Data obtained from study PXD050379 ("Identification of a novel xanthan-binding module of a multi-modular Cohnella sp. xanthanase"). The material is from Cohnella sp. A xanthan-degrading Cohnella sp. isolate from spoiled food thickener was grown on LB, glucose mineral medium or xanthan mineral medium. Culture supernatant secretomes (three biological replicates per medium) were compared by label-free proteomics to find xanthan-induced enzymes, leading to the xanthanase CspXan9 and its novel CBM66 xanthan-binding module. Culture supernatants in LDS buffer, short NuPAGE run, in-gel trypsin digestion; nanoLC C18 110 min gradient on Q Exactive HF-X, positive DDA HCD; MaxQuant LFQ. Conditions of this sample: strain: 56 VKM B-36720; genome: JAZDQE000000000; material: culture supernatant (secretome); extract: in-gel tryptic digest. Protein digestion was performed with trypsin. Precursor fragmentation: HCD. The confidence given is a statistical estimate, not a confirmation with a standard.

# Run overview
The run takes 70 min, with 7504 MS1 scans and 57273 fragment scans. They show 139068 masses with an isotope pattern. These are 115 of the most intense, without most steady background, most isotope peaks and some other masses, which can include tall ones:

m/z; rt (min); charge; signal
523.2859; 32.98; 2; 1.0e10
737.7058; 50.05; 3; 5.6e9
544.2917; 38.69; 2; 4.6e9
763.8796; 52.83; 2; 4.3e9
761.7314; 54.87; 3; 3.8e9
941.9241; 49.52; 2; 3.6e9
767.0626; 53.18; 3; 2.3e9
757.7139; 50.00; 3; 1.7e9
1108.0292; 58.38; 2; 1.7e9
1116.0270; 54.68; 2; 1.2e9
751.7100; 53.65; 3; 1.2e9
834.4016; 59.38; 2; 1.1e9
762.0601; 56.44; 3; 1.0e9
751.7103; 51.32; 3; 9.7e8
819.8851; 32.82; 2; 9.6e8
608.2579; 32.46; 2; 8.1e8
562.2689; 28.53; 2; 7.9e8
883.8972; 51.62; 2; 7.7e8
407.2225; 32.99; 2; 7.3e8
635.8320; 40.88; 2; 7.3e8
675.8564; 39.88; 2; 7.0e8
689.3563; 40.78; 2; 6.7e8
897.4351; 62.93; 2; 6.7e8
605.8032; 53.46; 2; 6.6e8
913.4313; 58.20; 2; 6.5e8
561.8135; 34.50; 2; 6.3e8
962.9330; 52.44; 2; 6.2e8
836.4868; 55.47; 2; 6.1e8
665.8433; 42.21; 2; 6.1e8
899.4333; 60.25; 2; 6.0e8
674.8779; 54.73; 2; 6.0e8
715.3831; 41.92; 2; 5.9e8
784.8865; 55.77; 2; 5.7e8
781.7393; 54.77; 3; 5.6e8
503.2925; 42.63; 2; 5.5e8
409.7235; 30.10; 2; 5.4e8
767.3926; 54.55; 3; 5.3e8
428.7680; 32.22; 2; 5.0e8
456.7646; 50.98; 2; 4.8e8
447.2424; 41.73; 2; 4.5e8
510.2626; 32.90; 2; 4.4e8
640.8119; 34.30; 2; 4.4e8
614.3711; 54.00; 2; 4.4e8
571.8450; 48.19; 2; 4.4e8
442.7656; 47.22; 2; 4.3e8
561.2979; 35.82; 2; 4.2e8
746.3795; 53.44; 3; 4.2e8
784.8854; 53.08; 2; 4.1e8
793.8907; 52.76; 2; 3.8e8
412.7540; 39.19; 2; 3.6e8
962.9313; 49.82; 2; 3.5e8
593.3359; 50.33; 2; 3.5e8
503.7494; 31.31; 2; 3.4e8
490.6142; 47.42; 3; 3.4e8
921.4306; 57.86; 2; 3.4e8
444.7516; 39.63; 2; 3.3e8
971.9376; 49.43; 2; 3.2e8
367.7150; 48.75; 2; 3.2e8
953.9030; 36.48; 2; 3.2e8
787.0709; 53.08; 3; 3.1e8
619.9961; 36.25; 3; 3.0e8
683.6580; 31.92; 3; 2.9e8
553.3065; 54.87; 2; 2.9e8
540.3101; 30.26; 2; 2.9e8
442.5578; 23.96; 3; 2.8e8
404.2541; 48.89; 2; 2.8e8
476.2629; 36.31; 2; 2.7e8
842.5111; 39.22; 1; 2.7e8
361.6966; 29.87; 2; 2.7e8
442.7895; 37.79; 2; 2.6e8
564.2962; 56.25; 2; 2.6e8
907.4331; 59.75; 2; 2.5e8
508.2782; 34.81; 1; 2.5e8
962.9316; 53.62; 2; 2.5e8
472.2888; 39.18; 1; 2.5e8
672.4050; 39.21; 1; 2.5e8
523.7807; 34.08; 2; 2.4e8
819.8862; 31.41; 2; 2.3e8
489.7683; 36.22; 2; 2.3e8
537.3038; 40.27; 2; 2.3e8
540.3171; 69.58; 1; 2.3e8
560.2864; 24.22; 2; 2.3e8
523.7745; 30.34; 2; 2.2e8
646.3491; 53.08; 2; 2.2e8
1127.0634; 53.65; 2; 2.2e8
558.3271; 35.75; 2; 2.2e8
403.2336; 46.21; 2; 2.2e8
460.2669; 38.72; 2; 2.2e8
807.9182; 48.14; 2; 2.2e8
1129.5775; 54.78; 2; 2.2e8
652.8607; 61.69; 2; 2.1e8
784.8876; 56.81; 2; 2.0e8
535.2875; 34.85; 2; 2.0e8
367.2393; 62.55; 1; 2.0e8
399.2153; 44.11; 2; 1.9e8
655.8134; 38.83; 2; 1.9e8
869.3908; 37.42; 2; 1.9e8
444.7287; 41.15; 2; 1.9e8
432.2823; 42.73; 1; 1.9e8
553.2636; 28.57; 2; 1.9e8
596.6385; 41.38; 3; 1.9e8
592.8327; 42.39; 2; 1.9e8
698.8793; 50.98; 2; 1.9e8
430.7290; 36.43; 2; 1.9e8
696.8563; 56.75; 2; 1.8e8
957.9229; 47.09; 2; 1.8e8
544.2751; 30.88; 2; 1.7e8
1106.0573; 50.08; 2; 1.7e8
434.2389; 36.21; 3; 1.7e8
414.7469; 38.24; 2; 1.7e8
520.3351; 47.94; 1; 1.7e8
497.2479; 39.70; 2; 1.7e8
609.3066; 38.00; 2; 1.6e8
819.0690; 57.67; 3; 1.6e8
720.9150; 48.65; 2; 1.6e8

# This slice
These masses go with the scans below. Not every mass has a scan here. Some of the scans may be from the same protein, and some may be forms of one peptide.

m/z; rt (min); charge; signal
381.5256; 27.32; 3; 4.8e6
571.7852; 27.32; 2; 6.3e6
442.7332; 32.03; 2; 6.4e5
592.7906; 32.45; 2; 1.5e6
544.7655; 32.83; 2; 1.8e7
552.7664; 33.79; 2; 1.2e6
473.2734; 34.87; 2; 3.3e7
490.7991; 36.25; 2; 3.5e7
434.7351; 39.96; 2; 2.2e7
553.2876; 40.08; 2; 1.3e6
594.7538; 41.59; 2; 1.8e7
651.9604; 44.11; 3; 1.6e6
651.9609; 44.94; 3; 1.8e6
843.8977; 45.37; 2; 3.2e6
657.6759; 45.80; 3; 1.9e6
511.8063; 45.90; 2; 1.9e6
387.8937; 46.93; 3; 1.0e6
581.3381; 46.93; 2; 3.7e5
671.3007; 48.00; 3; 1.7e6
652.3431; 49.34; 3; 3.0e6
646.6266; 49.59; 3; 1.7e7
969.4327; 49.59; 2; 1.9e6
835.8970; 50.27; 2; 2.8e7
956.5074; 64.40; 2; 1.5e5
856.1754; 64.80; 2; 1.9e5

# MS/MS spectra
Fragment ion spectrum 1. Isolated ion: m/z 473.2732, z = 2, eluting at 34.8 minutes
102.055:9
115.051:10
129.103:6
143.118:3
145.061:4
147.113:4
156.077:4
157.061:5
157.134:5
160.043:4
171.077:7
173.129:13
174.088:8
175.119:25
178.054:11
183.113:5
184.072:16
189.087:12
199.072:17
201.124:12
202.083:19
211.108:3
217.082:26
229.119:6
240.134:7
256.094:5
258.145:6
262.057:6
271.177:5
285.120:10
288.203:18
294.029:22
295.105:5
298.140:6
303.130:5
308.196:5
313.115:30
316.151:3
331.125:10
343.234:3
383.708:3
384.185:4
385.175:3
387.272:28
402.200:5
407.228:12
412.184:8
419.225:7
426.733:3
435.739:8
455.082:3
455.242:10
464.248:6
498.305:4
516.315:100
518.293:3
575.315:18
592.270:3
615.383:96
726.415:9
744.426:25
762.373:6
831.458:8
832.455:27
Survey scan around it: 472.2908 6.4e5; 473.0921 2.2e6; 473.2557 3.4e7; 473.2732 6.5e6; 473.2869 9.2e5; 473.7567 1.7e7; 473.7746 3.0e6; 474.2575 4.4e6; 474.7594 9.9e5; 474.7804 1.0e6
Fragment matches:
147.11: y1
419.23: y5
518.29: y6
575.32: y7
832.46: y10
201.12: b2
258.15: b3
129.10: y1-H2O
402.20: y5-NH3
183.11: b2-H2O
240.13: b3-H2O
173.13: a2
Best hit: ISGLGVGGSAK
P(correct): 90%
Protein: Glycoside hydrolase family 9 protein (KB449_19600, A0ABT6TK39, Cohnella hashimotonis)
Likely co-fragmented peptide: GGSEVEVLR, charge 2, m/z 473.26; its peaks: b2 115.05, y1 175.12, b3 202.08, y2 288.20, b4 331.13, y3 387.27, y4 516.32, y5 615.38, y6 744.43, y7 831.46

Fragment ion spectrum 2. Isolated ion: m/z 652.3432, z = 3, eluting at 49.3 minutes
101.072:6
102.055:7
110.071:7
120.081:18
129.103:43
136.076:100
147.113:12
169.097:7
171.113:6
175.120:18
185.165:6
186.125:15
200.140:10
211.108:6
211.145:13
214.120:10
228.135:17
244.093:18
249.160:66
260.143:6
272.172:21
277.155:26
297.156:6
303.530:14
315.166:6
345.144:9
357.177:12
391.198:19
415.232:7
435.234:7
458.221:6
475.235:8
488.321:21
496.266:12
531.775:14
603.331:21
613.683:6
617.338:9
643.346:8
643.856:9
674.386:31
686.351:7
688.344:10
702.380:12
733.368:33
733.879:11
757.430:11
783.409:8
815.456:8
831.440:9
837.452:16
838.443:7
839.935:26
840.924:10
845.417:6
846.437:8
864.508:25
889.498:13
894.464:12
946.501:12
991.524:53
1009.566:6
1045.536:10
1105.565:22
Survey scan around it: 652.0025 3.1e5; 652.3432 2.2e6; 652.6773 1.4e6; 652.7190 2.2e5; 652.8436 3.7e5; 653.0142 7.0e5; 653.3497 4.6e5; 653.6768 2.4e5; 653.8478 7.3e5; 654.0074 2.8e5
Fragment matches:
175.12: y1
488.32: y4
674.39: y6
837.45: y7
894.46: y8
991.52: y9
496.27: y9²⁺
1105.57: y10
617.34: y11²⁺
839.94: y15²⁺
277.16: b2
391.20: b3
249.16: a2
186.13: internal-NV-CO
200.14: internal-LN-CO
214.12: internal-NV
228.14: internal-LN
260.14: internal-MK
297.16: internal-NVT-H2O
315.17: internal-NVT
475.24: internal-TMKN
136.08: immonium Y
Best hit: YLNVTMKNPGYADSLIR
P(correct): 99%
Protein: Glycoside hydrolase family 9 protein (KB449_19600, A0ABT6TK39, Cohnella hashimotonis)

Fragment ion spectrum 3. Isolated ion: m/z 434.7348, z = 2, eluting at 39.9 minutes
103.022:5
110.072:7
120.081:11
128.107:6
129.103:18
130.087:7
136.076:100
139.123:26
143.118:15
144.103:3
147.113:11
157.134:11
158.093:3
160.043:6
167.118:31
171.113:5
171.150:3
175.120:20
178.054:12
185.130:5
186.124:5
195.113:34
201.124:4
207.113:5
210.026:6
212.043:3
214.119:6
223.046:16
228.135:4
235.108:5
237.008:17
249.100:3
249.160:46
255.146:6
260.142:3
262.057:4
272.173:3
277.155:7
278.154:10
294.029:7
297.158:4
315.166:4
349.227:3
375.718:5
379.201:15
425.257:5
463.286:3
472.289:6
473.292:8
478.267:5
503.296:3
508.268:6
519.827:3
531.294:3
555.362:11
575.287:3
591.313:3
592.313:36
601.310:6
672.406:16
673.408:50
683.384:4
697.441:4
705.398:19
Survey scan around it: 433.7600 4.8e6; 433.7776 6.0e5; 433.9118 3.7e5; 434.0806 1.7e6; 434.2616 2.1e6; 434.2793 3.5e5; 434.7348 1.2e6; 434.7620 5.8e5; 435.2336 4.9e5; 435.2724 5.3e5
Fragment matches:
147.11: y1
278.15: y2
379.20: y3
478.27: y4
592.31: y5
705.40: y6
277.16: b2
591.31: b5
129.10: y1-H2O
130.09: y1-NH3
260.14: y2-H2O
575.29: y5-NH3
249.16: a2
297.16: internal-NVT-H2O
315.17: internal-NVT
136.08: immonium Y
Best hit: YLNVTMK
P(correct): 99%
Protein: Glycoside hydrolase family 9 protein (KB449_19600, A0ABT6TK39, Cohnella hashimotonis)

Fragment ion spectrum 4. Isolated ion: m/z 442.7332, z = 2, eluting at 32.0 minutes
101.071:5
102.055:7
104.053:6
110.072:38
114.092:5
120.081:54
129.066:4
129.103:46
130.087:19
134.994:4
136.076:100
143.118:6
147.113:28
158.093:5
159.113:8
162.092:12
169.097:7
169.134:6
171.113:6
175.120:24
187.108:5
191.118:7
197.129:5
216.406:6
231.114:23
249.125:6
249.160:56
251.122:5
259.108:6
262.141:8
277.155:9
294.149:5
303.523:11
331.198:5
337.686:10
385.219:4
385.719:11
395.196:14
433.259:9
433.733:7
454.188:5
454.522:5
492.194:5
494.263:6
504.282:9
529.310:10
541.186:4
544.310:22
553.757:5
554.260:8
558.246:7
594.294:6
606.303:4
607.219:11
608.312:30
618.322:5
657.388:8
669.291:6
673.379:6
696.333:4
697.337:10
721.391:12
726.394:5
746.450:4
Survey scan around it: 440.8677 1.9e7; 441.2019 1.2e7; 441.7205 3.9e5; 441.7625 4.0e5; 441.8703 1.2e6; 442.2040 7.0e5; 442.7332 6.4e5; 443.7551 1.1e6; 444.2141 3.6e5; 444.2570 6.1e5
Relative to scan 3, the neutral mass is about 16.00 Da heavier. The peaks in common include scan 3's b2 and y1. Shifted by that mass: scan 3's y2 to 294.15, y3 to 395.20, y4 to 494.26, y5 to 608.31, y6 to 721.39.
Fragment matches:
147.11: y1
294.15: y2
395.20: y3
494.26: y4
608.31: y5
721.39: y6
277.16: b2
129.10: y1-H2O
130.09: y1-NH3
331.20: y3-CH4SO
544.31: y5-CH4SO
249.16: a2
104.05: immonium M
136.08: immonium Y
Best hit: YLNVTM(+15.99)K
P(correct): 99%
Protein: Glycoside hydrolase family 9 protein (KB449_19600, A0ABT6TK39, Cohnella hashimotonis)

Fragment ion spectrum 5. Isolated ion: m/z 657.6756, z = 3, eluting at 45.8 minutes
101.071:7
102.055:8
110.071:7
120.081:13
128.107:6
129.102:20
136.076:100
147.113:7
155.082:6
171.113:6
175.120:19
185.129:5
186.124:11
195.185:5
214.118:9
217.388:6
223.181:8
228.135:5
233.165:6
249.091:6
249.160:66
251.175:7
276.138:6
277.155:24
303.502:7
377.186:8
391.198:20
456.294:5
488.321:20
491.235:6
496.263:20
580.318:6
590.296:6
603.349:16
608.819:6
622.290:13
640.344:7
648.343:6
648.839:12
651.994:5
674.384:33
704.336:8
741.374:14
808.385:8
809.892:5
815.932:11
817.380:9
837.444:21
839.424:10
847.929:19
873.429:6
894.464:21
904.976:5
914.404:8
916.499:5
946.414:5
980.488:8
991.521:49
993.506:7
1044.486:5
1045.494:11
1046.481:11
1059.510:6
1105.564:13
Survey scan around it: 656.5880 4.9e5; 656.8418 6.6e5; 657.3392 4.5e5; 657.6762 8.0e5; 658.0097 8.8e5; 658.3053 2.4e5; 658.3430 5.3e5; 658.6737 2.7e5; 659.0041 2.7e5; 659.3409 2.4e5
Relative to scan 2, this peptide measures about 16.00 Da heavier. The peaks in common include that scan's y1, y4, y6, y7, y8, y9, y9²⁺ and y10. Shifted by that mass, divided by the ion's charge: scan 2's y15²⁺ to 847.93.
Fragment matches:
175.12: y1
488.32: y4
603.35: y5
674.38: y6
837.44: y7
894.46: y8
991.52: y9
496.26: y9²⁺
1105.56: y10
741.37: y13²⁺
847.93: y15²⁺
277.16: b2
391.20: b3
980.49: b8
608.82: y11-NH3²⁺
815.93: y15-CH4SO²⁺
839.42: y15-NH3²⁺
249.16: a2
651.99: parent-NH3³⁺
155.08: internal-PG
186.12: internal-NV-CO
214.12: internal-NV
228.14: internal-LN
249.09: internal-TM(+15.99)
276.14: internal-M(+15.99)K
377.19: internal-TM(+15.99)K
136.08: immonium Y
Best hit: YLNVTM(+15.99)KNPGYADSLIR
P(correct): 99%
Protein: Glycoside hydrolase family 9 protein (KB449_19600, A0ABT6TK39, Cohnella hashimotonis)

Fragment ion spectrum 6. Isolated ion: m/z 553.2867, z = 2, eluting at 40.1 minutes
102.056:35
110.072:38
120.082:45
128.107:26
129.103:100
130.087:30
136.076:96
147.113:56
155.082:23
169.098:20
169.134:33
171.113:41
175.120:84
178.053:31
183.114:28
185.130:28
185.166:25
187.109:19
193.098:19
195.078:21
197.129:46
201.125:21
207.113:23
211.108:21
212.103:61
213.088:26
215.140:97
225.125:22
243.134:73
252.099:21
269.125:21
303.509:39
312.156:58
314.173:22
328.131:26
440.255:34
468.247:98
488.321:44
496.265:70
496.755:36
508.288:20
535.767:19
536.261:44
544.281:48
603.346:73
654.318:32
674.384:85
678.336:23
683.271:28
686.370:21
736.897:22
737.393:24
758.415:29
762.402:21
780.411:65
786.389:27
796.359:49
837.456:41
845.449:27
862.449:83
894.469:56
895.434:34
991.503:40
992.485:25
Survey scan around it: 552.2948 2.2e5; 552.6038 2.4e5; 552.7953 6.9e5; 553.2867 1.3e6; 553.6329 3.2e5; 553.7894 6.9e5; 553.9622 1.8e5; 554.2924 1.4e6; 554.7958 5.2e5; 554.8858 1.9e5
Relative to scan 2, this peptide measures about 849.45 Da lighter. Recurring here: that scan's y1, y4, y6, y7, y8 and y9²⁺.
Fragment matches:
175.12: y1
488.32: y4
603.35: y5
674.38: y6
837.46: y7
894.47: y8
496.27: y9²⁺
212.10: b2
269.13: b3
195.08: b2-NH3
252.10: b3-NH3
544.28: parent-H2O²⁺
136.08: immonium Y
Best hit: NPGYADSLIR
P(correct): 99%
Protein: Glycoside hydrolase family 9 protein (KB449_19600, A0ABT6TK39, Cohnella hashimotonis)

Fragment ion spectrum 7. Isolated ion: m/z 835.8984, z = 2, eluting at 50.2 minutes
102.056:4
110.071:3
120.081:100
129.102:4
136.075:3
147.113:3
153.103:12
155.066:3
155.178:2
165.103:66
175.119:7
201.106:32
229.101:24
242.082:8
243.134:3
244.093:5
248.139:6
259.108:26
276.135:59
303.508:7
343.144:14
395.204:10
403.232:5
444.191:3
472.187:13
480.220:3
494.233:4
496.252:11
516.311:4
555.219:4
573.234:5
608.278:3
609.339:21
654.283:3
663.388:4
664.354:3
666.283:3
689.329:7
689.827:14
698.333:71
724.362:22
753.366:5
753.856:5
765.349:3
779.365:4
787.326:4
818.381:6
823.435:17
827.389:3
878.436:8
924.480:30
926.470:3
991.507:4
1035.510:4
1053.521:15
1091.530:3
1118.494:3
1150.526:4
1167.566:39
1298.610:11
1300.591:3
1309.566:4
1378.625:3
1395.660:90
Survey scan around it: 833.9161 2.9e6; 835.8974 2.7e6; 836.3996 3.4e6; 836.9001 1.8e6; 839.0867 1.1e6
Fragment matches:
175.12: y1
395.20: y3
496.25: y4
609.34: y5
724.36: y6
823.44: y7
1053.52: y9
1167.57: y10
1298.61: y11
1395.66: y12
698.33: y12²⁺
276.14: b2
1035.51: y9-H2O
1378.63: y12-NH3
689.33: y12-H2O²⁺
689.83: y12-NH3²⁺
753.86: y13-NH3²⁺
259.11: b2-NH3
248.14: a2
827.39: parent-NH3²⁺
201.11: internal-PM-CO
229.10: internal-PM
343.14: internal-PMN
573.23: internal-PMNE(+14.02)S
120.08: immonium F
136.08: immonium Y
Best hit: FQPMNE(+14.02)SVDLTGYR
P(correct): 25%
Also possible: something unlisted - 75%
Protein: Glycoside hydrolase family 9 protein (KB449_19600, A0ABT6TK39, Cohnella hashimotonis), if the peptide is right

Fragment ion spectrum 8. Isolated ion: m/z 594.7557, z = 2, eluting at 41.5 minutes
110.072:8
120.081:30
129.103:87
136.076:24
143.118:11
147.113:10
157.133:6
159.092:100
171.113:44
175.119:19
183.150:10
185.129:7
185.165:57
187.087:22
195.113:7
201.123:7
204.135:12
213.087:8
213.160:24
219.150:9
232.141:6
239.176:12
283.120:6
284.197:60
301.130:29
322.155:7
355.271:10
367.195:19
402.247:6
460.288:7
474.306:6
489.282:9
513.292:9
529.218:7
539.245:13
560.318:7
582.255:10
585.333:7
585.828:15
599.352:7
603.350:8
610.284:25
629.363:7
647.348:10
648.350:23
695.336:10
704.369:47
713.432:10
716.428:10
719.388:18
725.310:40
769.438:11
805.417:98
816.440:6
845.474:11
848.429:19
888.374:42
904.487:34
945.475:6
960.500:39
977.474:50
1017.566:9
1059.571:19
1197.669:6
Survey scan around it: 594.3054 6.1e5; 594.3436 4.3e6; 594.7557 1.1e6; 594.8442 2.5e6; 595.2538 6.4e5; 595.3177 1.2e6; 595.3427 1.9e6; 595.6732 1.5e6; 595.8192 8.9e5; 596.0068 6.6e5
Fragment matches:
147.11: y1
204.14: y2
367.20: y3
539.25: y5
610.28: y6
725.31: y7
888.37: y8
301.13: b3
129.10: y1-H2O
529.22: y9-NH3²⁺
283.12: b3-H2O
136.08: immonium Y
159.09: immonium W
Best hit: GGWYDAGDYGK
P(correct): 99%
Protein: Glycoside hydrolase family 9 protein (KB449_19600, A0ABT6TK39, Cohnella hashimotonis)

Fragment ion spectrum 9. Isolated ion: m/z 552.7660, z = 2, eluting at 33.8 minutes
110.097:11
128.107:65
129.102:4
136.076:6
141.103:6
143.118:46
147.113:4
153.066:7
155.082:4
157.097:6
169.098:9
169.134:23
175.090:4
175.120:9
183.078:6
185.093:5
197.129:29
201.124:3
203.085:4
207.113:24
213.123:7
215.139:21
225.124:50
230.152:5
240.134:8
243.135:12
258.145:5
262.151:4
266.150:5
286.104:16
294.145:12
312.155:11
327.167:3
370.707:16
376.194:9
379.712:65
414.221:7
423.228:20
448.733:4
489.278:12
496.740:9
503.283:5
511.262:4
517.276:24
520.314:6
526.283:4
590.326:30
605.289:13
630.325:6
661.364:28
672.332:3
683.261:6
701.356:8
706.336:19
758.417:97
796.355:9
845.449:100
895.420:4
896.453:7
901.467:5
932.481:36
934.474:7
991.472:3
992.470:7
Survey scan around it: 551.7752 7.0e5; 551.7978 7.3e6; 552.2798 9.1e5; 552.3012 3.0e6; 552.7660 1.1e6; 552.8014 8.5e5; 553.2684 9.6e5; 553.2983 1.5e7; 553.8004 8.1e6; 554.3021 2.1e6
Fragment matches:
175.12: y1
605.29: y5
706.34: y6
991.47: y9
286.10: b3
294.15: y5-H2O²⁺
153.07: b2-H2O
Best hit: (+42.01)-AGDLTSDEVR
P(correct): 35%
Also possible: something unlisted - 65%
Protein: Glycoside hydrolase family 9 protein (KB449_19600, A0ABT6TK39, Cohnella hashimotonis), if the peptide is right

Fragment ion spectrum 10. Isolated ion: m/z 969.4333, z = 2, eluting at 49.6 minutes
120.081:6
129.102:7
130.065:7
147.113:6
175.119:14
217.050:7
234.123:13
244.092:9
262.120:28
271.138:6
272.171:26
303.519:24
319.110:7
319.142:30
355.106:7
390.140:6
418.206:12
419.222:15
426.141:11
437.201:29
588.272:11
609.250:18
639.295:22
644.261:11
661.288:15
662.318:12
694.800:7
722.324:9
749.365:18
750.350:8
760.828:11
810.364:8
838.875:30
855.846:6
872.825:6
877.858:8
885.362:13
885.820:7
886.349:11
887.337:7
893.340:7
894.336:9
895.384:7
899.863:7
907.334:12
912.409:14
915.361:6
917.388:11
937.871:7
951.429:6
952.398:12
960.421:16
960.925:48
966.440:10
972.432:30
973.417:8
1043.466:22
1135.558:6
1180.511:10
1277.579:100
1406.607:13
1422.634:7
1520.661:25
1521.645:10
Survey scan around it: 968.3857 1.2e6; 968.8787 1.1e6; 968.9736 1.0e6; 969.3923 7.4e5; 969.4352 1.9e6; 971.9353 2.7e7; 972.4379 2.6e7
Fragment matches:
175.12: y1
437.20: y3
609.25: y5
722.32: y6
972.43: y8
1043.47: y9
1180.51: y10
1277.58: y11
639.30: y11²⁺
1406.61: y12
1520.66: y13
760.83: y13²⁺
810.36: y14²⁺
838.88: y15²⁺
912.41: y16²⁺
262.12: b2
319.14: b3
418.21: b4
661.29: b6
966.44: b9
694.80: y12-H2O²⁺
644.26: b6-NH3
234.12: a2
960.42: parent-H2O²⁺
960.93: parent-NH3²⁺
244.09: internal-NE
271.14: internal-GVN
120.08: immonium F
Best hit: NFGVNEPHASYLGDMMR
P(correct): 90%
Protein: Glycoside hydrolase family 9 protein (KB449_19600, A0ABT6TK39, Cohnella hashimotonis)

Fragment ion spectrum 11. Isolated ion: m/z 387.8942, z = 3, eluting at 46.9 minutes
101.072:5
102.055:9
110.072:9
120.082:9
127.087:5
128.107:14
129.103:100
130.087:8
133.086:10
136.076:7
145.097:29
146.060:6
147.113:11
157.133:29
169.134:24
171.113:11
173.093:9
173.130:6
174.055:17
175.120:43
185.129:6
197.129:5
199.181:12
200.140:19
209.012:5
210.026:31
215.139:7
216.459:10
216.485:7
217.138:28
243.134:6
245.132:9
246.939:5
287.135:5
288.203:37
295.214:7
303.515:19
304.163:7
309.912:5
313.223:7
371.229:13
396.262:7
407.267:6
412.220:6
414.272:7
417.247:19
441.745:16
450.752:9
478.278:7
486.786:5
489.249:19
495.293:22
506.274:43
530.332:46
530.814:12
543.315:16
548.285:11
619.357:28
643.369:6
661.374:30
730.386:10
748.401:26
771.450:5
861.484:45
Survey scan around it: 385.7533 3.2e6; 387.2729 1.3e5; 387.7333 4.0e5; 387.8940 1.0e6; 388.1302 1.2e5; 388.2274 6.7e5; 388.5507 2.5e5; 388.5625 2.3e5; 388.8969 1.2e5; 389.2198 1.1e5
Fragment matches:
175.12: y1
288.20: y2
506.27: y3
619.36: y4
748.40: y5
861.48: y6
495.29: y7²⁺
530.81: y8²⁺
173.09: b2
414.27: b4
543.32: b5
489.25: y3-NH3
730.39: y5-H2O
396.26: b4-H2O
145.10: a2
313.22: internal-AKL
371.23: internal-KLE
102.06: immonium E
Best hit: TAKLEIW(+31.99)LR
P(correct): 90%
Protein: Glycoside hydrolase family 9 protein (KB449_19600, A0ABT6TK39, Cohnella hashimotonis)

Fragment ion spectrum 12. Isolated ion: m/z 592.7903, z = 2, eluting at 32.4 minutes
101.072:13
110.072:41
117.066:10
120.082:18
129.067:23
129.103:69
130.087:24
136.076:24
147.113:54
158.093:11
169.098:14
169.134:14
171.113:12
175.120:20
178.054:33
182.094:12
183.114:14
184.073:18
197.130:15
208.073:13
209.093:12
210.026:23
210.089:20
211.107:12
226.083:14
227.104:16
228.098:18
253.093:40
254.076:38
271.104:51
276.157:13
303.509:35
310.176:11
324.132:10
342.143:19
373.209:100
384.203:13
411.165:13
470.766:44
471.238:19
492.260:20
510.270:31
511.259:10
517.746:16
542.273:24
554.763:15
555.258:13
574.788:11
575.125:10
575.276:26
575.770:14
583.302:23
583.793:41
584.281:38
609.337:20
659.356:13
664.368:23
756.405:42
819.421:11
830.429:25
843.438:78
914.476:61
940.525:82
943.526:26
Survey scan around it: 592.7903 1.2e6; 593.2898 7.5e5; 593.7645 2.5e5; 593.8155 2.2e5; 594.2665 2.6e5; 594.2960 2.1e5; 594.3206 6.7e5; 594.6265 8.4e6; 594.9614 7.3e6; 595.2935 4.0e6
Fragment matches:
147.11: y1
276.16: y2
373.21: y3
510.27: y4
609.34: y5
756.41: y6
843.44: y7
914.48: y8
271.10: b2
342.14: b3
129.10: y1-H2O
130.09: y1-NH3
492.26: y4-H2O
253.09: b2-H2O
254.08: b2-NH3
324.13: b3-H2O
411.17: b4-H2O
129.07: a1
584.28: parent-NH3²⁺
209.09: internal-PE-H2O
227.10: internal-PE
384.20: internal-FVH
471.24: internal-SFVH
110.07: immonium H
120.08: immonium F
Best hit: (+42.01)-NNASFVHPEK
P(correct): 80%
Also possible: something unlisted - 20%
Protein: Glycoside hydrolase family 9 protein (KB449_19600, A0ABT6TK39, Cohnella hashimotonis), if the peptide is right

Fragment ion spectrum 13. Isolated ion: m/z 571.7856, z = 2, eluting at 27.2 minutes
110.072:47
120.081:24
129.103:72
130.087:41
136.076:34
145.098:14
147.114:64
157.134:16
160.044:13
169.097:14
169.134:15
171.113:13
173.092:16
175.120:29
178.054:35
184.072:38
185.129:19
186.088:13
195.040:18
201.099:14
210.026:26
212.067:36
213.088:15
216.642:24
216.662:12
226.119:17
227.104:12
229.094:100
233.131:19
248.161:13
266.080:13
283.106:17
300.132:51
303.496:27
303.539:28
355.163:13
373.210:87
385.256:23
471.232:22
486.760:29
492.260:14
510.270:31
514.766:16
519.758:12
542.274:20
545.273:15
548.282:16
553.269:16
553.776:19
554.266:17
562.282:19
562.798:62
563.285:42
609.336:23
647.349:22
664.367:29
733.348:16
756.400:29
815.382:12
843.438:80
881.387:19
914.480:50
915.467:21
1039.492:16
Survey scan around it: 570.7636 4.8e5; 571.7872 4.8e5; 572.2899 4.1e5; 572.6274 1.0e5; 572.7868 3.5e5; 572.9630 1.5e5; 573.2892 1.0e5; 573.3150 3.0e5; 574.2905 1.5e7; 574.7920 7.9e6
Fragment matches:
147.11: y1
373.21: y3
510.27: y4
609.34: y5
756.40: y6
843.44: y7
914.48: y8
514.77: y9²⁺
229.09: b2
300.13: b3
129.10: y1-H2O
130.09: y1-NH3
492.26: y4-H2O
212.07: b2-NH3
283.11: b3-NH3
201.10: a2
186.09: internal-NA
227.10: internal-PE
110.07: immonium H
120.08: immonium F
Best hit: NNASFVHPEK
P(correct): 99%
Protein: Glycoside hydrolase family 9 protein (KB449_19600, A0ABT6TK39, Cohnella hashimotonis)

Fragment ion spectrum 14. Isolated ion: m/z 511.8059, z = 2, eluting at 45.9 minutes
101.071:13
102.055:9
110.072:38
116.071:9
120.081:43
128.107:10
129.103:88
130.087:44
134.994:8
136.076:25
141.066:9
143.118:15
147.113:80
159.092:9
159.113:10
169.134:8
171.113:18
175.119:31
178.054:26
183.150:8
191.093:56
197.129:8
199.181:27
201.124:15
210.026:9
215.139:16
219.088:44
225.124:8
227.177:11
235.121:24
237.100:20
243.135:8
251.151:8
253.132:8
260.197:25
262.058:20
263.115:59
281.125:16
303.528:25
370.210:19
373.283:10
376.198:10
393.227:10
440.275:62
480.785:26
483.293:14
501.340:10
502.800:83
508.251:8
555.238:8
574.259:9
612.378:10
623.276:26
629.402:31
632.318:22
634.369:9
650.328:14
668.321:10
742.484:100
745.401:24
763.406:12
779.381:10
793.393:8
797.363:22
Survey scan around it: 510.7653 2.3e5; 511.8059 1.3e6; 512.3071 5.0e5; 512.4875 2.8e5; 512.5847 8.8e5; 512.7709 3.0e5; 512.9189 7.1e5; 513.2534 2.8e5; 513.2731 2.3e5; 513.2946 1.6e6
Fragment matches:
147.11: y1
260.20: y2
373.28: y3
501.34: y4
629.40: y5
742.48: y6
440.28: y7²⁺
281.13: b2
650.33: b5
763.41: b6
129.10: y1-H2O
130.09: y1-NH3
612.38: y5-NH3
263.12: b2-H2O
376.20: b3-H2O
632.32: b5-H2O
745.40: b6-H2O
116.07: a1
253.13: a2
502.80: parent-H2O²⁺
199.18: internal-LL-CO
227.18: internal-LL
251.15: internal-HI
370.21: internal-IQQ
483.29: internal-IQQL
101.07: immonium Q
110.07: immonium H
Best hit: (+42.01)-THIQQLLK
P(correct): 90%
Protein: Glycoside hydrolase family 9 protein (KB449_19600, A0ABT6TK39, Cohnella hashimotonis)

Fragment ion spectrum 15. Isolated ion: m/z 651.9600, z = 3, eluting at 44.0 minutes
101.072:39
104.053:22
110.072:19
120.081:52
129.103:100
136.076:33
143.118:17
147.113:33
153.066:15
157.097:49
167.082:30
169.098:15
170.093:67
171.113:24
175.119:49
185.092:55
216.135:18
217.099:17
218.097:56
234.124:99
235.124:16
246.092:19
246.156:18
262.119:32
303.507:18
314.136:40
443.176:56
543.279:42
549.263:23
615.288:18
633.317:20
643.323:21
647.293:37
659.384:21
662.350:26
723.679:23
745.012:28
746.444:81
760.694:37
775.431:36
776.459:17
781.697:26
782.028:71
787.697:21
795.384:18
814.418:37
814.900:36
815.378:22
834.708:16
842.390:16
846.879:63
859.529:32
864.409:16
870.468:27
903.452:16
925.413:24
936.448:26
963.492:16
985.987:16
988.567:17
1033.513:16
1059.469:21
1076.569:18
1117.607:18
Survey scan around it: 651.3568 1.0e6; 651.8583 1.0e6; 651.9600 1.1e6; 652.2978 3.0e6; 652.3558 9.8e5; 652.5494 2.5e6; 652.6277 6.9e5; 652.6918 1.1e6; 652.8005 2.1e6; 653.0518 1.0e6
Fragment matches:
175.12: y1
1059.47: y9
647.29: y11²⁺
846.88: y15²⁺
262.12: b2
615.29: y11-CH4SO²⁺
234.12: a2
104.05: immonium M
110.07: immonium H
120.08: immonium F
136.08: immonium Y
Best hit: NFGVNEPHASYLGDM(+15.99)MR
P(correct): 50%
Also possible: NFGVNEPHASYLGDMM(+15.99)R - 40%
Localization is not certain.
Protein: Glycoside hydrolase family 9 protein (KB449_19600, A0ABT6TK39, Cohnella hashimotonis)

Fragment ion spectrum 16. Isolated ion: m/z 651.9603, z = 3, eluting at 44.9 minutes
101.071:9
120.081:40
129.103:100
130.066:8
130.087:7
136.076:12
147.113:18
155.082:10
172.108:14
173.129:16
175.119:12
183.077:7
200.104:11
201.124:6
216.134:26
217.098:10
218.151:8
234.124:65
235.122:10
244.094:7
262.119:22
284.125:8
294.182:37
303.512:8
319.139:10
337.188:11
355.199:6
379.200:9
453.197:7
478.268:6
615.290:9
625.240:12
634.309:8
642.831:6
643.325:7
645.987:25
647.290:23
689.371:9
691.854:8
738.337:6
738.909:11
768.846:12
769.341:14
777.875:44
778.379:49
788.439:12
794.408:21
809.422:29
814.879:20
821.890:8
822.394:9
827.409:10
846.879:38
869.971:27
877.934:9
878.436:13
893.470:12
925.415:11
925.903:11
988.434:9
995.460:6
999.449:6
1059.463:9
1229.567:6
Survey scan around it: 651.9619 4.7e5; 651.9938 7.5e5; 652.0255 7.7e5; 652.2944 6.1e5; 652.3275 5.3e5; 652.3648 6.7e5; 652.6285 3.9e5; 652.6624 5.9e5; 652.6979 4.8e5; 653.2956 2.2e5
Relative to scan 10, this peptide measures about 16.01 Da heavier. The peaks in common include that scan's b2, b3 and y1. Shifted by that mass, divided by the ion's charge: scan 10's y3 to 453.20, y6 to 738.34, y8 to 988.43, y9 to 1059.46, y11²⁺ to 647.29.
Fragment matches:
175.12: y1
453.20: y3
625.24: y5
738.34: y6
988.43: y8
1059.46: y9
647.29: y11²⁺
768.85: y13²⁺
846.88: y15²⁺
262.12: b2
319.14: b3
995.46: y9-CH4SO
615.29: y11-CH4SO²⁺
814.88: y15-CH4SO²⁺
234.12: a2
120.08: immonium F
136.08: immonium Y
769.34: y13²⁺ 13C
Best hit: NFGVNEPHASYLGDM(+15.99)MR
P(correct): 50%
Also possible: NFGVNEPHASYLGDMM(+15.99)R - 50%
Localization is not certain.
Protein: Glycoside hydrolase family 9 protein (KB449_19600, A0ABT6TK39, Cohnella hashimotonis)

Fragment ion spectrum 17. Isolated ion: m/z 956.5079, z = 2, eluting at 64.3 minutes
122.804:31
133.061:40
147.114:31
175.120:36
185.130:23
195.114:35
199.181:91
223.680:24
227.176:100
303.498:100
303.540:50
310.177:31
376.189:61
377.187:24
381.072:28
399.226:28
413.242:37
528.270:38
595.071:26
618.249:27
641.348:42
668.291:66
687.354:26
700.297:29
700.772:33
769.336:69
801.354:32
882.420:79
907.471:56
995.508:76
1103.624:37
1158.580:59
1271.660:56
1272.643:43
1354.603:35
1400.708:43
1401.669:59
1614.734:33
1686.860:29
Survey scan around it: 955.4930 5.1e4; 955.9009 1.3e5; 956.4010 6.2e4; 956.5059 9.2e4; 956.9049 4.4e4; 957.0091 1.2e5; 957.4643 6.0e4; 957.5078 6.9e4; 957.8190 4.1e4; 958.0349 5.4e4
Fragment matches:
147.11: y1
310.18: y2
668.29: y6
769.34: y7
882.42: y8
995.51: y9
1158.58: y10
1271.66: y11
1400.71: y12
227.18: b2
413.24: b4
641.35: b6
199.18: a2
185.13: internal-LA
399.23: internal-LADV
Best hit: LLADVELYLLTGDADYK
P(correct): 99%
Protein: Glycoside hydrolase family 9 protein (KB449_19600, A0ABT6TK39, Cohnella hashimotonis)

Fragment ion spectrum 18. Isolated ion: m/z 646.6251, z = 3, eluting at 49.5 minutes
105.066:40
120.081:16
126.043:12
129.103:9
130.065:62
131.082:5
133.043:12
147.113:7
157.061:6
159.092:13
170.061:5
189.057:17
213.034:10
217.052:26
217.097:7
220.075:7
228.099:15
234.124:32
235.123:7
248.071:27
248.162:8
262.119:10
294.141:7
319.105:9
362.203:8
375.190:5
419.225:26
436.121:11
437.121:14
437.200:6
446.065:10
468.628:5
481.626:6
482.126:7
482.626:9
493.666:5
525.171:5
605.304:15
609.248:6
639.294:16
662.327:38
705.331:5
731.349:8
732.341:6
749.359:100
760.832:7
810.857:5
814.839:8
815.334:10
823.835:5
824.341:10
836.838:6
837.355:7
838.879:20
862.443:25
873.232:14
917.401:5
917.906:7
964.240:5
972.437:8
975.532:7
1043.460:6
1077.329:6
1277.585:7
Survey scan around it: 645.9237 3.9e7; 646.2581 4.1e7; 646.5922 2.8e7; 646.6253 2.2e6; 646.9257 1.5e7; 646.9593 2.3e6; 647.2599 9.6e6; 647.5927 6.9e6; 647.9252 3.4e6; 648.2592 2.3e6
The same neutral mass as scan 10, in a different charge state and at about the same time. The peaks in common include that scan's y3, y5, y8, y9, y11, y11²⁺, y13²⁺ and y15²⁺.
Fragment matches:
437.20: y3
609.25: y5
972.44: y8
1043.46: y9
1277.59: y11
639.29: y11²⁺
760.83: y13²⁺
838.88: y15²⁺
262.12: b2
234.12: a2
120.08: immonium F
Best hit: NFGVNEPHASYLGDMMR
P(correct): 90%
Protein: Glycoside hydrolase family 9 protein (KB449_19600, A0ABT6TK39, Cohnella hashimotonis)

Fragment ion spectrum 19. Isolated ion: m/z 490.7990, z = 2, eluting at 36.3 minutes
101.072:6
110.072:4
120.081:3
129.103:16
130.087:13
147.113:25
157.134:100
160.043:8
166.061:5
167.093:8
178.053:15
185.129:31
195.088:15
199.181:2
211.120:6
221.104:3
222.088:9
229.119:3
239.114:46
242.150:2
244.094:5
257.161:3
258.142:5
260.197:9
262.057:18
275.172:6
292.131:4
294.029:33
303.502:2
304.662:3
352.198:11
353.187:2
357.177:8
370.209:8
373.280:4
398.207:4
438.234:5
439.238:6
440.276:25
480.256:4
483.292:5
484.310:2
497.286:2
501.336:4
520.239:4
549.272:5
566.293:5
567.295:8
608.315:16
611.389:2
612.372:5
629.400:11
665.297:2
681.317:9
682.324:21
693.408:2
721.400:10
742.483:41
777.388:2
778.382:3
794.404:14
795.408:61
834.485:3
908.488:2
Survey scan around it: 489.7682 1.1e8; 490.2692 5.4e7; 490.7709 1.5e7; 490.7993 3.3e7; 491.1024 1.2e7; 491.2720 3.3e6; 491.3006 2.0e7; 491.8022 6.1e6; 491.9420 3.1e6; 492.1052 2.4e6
Against scan 14, this peptide measures about 42.01 Da lighter. Shared peaks include that scan's y1, y2, y3, y4, y5, y6 and y7²⁺. Shifted by that mass: that scan's b2 to 239.11, b5 to 608.32, b6 to 721.40.
Fragment matches:
147.11: y1
260.20: y2
373.28: y3
501.34: y4
629.40: y5
742.48: y6
440.28: y7²⁺
239.11: b2
352.20: b3
480.26: b4
608.32: b5
304.66: b5²⁺
721.40: b6
834.49: b7
129.10: y1-H2O
130.09: y1-NH3
484.31: y4-NH3
612.37: y5-NH3
221.10: b2-H2O
211.12: a2
693.41: a6
370.21: internal-IQQ
483.29: internal-IQQL
101.07: immonium Q
110.07: immonium H
Best hit: THIQQLLK
P(correct): 99%
Protein: Glycoside hydrolase family 9 protein (KB449_19600, A0ABT6TK39, Cohnella hashimotonis)

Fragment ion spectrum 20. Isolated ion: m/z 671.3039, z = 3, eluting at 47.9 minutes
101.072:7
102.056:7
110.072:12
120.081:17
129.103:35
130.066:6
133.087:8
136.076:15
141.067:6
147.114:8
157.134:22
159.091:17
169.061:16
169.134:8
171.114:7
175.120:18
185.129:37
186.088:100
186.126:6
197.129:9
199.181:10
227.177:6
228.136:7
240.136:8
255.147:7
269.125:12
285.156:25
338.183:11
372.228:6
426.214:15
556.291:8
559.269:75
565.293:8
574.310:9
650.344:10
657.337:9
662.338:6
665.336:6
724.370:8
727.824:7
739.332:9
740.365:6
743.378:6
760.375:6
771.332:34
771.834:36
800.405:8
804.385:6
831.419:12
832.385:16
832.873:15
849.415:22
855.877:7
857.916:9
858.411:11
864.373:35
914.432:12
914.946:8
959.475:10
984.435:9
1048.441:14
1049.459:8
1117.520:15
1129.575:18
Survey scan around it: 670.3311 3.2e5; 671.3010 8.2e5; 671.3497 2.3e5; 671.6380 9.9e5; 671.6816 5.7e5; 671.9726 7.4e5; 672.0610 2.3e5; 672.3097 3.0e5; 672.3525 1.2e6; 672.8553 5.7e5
Fragment matches:
175.12: y1
338.18: y2
556.29: y4
657.34: y5
186.09: b2
285.16: b3
727.82: b12²⁺
169.06: b2-NH3
102.06: immonium E
120.08: immonium F
136.08: immonium Y
159.09: immonium W
Best hit: ANVWTDYKDEMTAFYR as its M+2 isotope
P(correct): 55%
Also possible: something unlisted - 45%
Protein: Glycoside hydrolase family 9 protein (KB449_19600, A0ABT6TK39, Cohnella hashimotonis), if the peptide is right

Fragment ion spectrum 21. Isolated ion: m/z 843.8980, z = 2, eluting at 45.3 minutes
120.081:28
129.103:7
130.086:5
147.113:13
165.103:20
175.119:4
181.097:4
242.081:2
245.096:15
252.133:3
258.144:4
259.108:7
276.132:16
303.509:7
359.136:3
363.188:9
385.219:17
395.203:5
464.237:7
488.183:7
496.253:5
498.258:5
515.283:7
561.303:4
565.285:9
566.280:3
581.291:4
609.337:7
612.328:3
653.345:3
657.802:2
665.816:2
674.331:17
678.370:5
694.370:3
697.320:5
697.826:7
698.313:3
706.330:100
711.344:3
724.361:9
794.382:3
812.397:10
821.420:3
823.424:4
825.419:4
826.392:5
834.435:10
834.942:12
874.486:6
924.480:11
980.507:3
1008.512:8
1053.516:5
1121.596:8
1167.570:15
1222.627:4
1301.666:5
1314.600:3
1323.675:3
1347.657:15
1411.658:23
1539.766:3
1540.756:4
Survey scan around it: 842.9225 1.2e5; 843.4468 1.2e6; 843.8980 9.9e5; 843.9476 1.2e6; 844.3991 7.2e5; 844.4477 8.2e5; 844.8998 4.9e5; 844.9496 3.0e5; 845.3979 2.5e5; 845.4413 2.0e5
Fragment matches:
175.12: y1
395.20: y3
496.25: y4
609.34: y5
724.36: y6
823.42: y7
1053.52: y9
1167.57: y10
1314.60: y11
657.80: y11²⁺
1411.66: y12
706.33: y12²⁺
276.13: b2
1347.66: y12-CH4SO
674.33: y12-CH4SO²⁺
697.32: y12-H2O²⁺
697.83: y12-NH3²⁺
259.11: b2-NH3
245.10: internal-PM(+15.99)
359.14: internal-PM(+15.99)N
120.08: immonium F
Best hit: FQPM(+15.99)NE(+14.02)SVDLTGYR
P(correct): 30%
Also possible: FQPM(+15.99)NESVD(+14.02)LTGYR - 10%; something unlisted - 60%
Localization is not certain.
Protein: Glycoside hydrolase family 9 protein (KB449_19600, A0ABT6TK39, Cohnella hashimotonis), if the peptide is right

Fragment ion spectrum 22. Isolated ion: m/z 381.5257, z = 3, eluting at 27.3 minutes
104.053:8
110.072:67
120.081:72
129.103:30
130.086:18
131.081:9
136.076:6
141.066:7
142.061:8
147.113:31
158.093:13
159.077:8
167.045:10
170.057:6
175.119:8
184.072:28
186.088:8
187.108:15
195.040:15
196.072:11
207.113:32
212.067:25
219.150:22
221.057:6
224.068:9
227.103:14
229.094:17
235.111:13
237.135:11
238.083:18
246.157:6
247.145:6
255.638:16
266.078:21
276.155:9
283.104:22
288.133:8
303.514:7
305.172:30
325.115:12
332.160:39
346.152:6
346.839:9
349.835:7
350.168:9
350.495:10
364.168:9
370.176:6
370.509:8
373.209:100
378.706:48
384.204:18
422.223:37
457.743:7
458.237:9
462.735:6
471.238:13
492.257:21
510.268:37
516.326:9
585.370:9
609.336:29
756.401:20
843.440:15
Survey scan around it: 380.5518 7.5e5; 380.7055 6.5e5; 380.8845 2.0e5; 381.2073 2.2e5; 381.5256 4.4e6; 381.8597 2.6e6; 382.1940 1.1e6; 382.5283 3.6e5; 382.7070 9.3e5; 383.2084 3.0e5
The same neutral mass as scan 13, in a different charge state and at about the same time. Recurring here: scan 13's b2, y1, y3, y4, y5, y6 and y7.
Fragment matches:
147.11: y1
276.16: y2
373.21: y3
187.11: y3²⁺
510.27: y4
255.64: y4²⁺
609.34: y5
305.17: y5²⁺
756.40: y6
378.71: y6²⁺
843.44: y7
422.22: y7²⁺
457.74: y8²⁺
229.09: b2
129.10: y1-H2O
130.09: y1-NH3
492.26: y4-H2O
212.07: b2-NH3
283.10: b3-NH3
131.08: internal-AS-CO
141.07: internal-AS-H2O
158.09: internal-NA-CO
159.08: internal-AS
186.09: internal-NA
219.15: internal-FV-CO
227.10: internal-PE
237.14: internal-VH
247.15: internal-FV
384.20: internal-FVH
471.24: internal-SFVH
110.07: immonium H
120.08: immonium F
Best hit: NNASFVHPEK
P(correct): 99%
Protein: Glycoside hydrolase family 9 protein (KB449_19600, A0ABT6TK39, Cohnella hashimotonis)

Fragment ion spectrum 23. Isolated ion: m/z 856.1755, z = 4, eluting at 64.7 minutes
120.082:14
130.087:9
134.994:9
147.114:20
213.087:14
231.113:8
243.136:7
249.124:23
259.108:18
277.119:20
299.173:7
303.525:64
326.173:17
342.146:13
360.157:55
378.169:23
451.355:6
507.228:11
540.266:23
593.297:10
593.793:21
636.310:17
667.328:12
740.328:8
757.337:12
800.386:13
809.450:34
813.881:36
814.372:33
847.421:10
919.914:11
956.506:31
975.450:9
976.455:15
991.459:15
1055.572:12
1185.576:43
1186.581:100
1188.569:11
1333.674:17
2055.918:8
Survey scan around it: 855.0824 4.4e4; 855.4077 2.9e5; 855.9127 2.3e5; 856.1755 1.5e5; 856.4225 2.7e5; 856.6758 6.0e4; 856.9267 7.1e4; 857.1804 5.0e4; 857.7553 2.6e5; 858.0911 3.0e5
Fragment matches:
147.11: y1
809.45: y7
956.51: y8
1055.57: y9
636.31: b7
757.34: b15²⁺
813.88: b16²⁺
919.91: b18²⁺
976.46: b19²⁺
130.09: y1-NH3
326.17: internal-IPD
540.27: internal-PDLVD
120.08: immonium F
Best hit: HADAAAVKYDNDANGIPDLVDEAVFGSEYLIK as its M+1 isotope
P(correct): 90%
Protein: Glycoside hydrolase family 9 protein (KB449_19600, A0ABT6TK39, Cohnella hashimotonis)

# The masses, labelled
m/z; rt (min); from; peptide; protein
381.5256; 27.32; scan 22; NNASFVHPEK; Glycoside hydrolase family 9 protein (A0ABT6TK39)
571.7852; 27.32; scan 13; NNASFVHPEK; Glycoside hydrolase family 9 protein (A0ABT6TK39)
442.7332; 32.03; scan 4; YLNVTM(+15.99)K; Glycoside hydrolase family 9 protein (A0ABT6TK39)
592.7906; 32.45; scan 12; (+42.01)-NNASFVHPEK (uncertain); Glycoside hydrolase family 9 protein (A0ABT6TK39), if the peptide is right
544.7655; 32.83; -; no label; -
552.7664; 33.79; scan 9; (+42.01)-AGDLTSDEVR (only a guess); Glycoside hydrolase family 9 protein (A0ABT6TK39), if the peptide is right
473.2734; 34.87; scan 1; ISGLGVGGSAK; Glycoside hydrolase family 9 protein (A0ABT6TK39)
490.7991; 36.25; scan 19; THIQQLLK; Glycoside hydrolase family 9 protein (A0ABT6TK39)
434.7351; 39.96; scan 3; YLNVTMK; Glycoside hydrolase family 9 protein (A0ABT6TK39)
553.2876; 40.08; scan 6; NPGYADSLIR; Glycoside hydrolase family 9 protein (A0ABT6TK39)
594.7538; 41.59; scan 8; GGWYDAGDYGK; Glycoside hydrolase family 9 protein (A0ABT6TK39)
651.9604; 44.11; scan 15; NFGVNEPHASYLGDM(+15.99)MR (site uncertain); Glycoside hydrolase family 9 protein (A0ABT6TK39)
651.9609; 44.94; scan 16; NFGVNEPHASYLGDM(+15.99)MR (site uncertain); Glycoside hydrolase family 9 protein (A0ABT6TK39)
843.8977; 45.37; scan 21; FQPM(+15.99)NE(+14.02)SVDLTGYR (only a guess); Glycoside hydrolase family 9 protein (A0ABT6TK39), if the peptide is right
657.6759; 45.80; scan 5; YLNVTM(+15.99)KNPGYADSLIR; Glycoside hydrolase family 9 protein (A0ABT6TK39)
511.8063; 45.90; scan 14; (+42.01)-THIQQLLK; Glycoside hydrolase family 9 protein (A0ABT6TK39)
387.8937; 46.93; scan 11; TAKLEIW(+31.99)LR; Glycoside hydrolase family 9 protein (A0ABT6TK39)
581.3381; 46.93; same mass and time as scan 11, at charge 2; TAKLEIW(+31.99)LR; Glycoside hydrolase family 9 protein (A0ABT6TK39)
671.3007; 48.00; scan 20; ANVWTDYKDEMTAFYR as its M+2 isotope (uncertain); Glycoside hydrolase family 9 protein (A0ABT6TK39), if the peptide is right
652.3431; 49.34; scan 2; YLNVTMKNPGYADSLIR; Glycoside hydrolase family 9 protein (A0ABT6TK39)
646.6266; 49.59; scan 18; NFGVNEPHASYLGDMMR; Glycoside hydrolase family 9 protein (A0ABT6TK39)
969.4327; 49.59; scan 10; NFGVNEPHASYLGDMMR; Glycoside hydrolase family 9 protein (A0ABT6TK39)
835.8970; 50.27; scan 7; FQPMNE(+14.02)SVDLTGYR (only a guess); Glycoside hydrolase family 9 protein (A0ABT6TK39), if the peptide is right
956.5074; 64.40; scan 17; LLADVELYLLTGDADYK; Glycoside hydrolase family 9 protein (A0ABT6TK39)
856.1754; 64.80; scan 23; HADAAAVKYDNDANGIPDLVDEAVFGSEYLIK as its M+1 isotope; Glycoside hydrolase family 9 protein (A0ABT6TK39)

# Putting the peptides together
- Scans 1, 2, 3, 4, 5, 6, 8, 10, 11, 13, 14, 15, 16, 17, 18, 19, 22 and 23: 11 peptides of Glycoside hydrolase family 9 protein (KB449_19600, A0ABT6TK39, Cohnella hashimotonis). These scans cover residues 116-132, 173-181, 461-471, 489-520, 534-543, 557-567, 636-652, 693-700 and 723-739 of its 1406 residues. Scans 7, 9, 12, 20 and 21 may belong here too.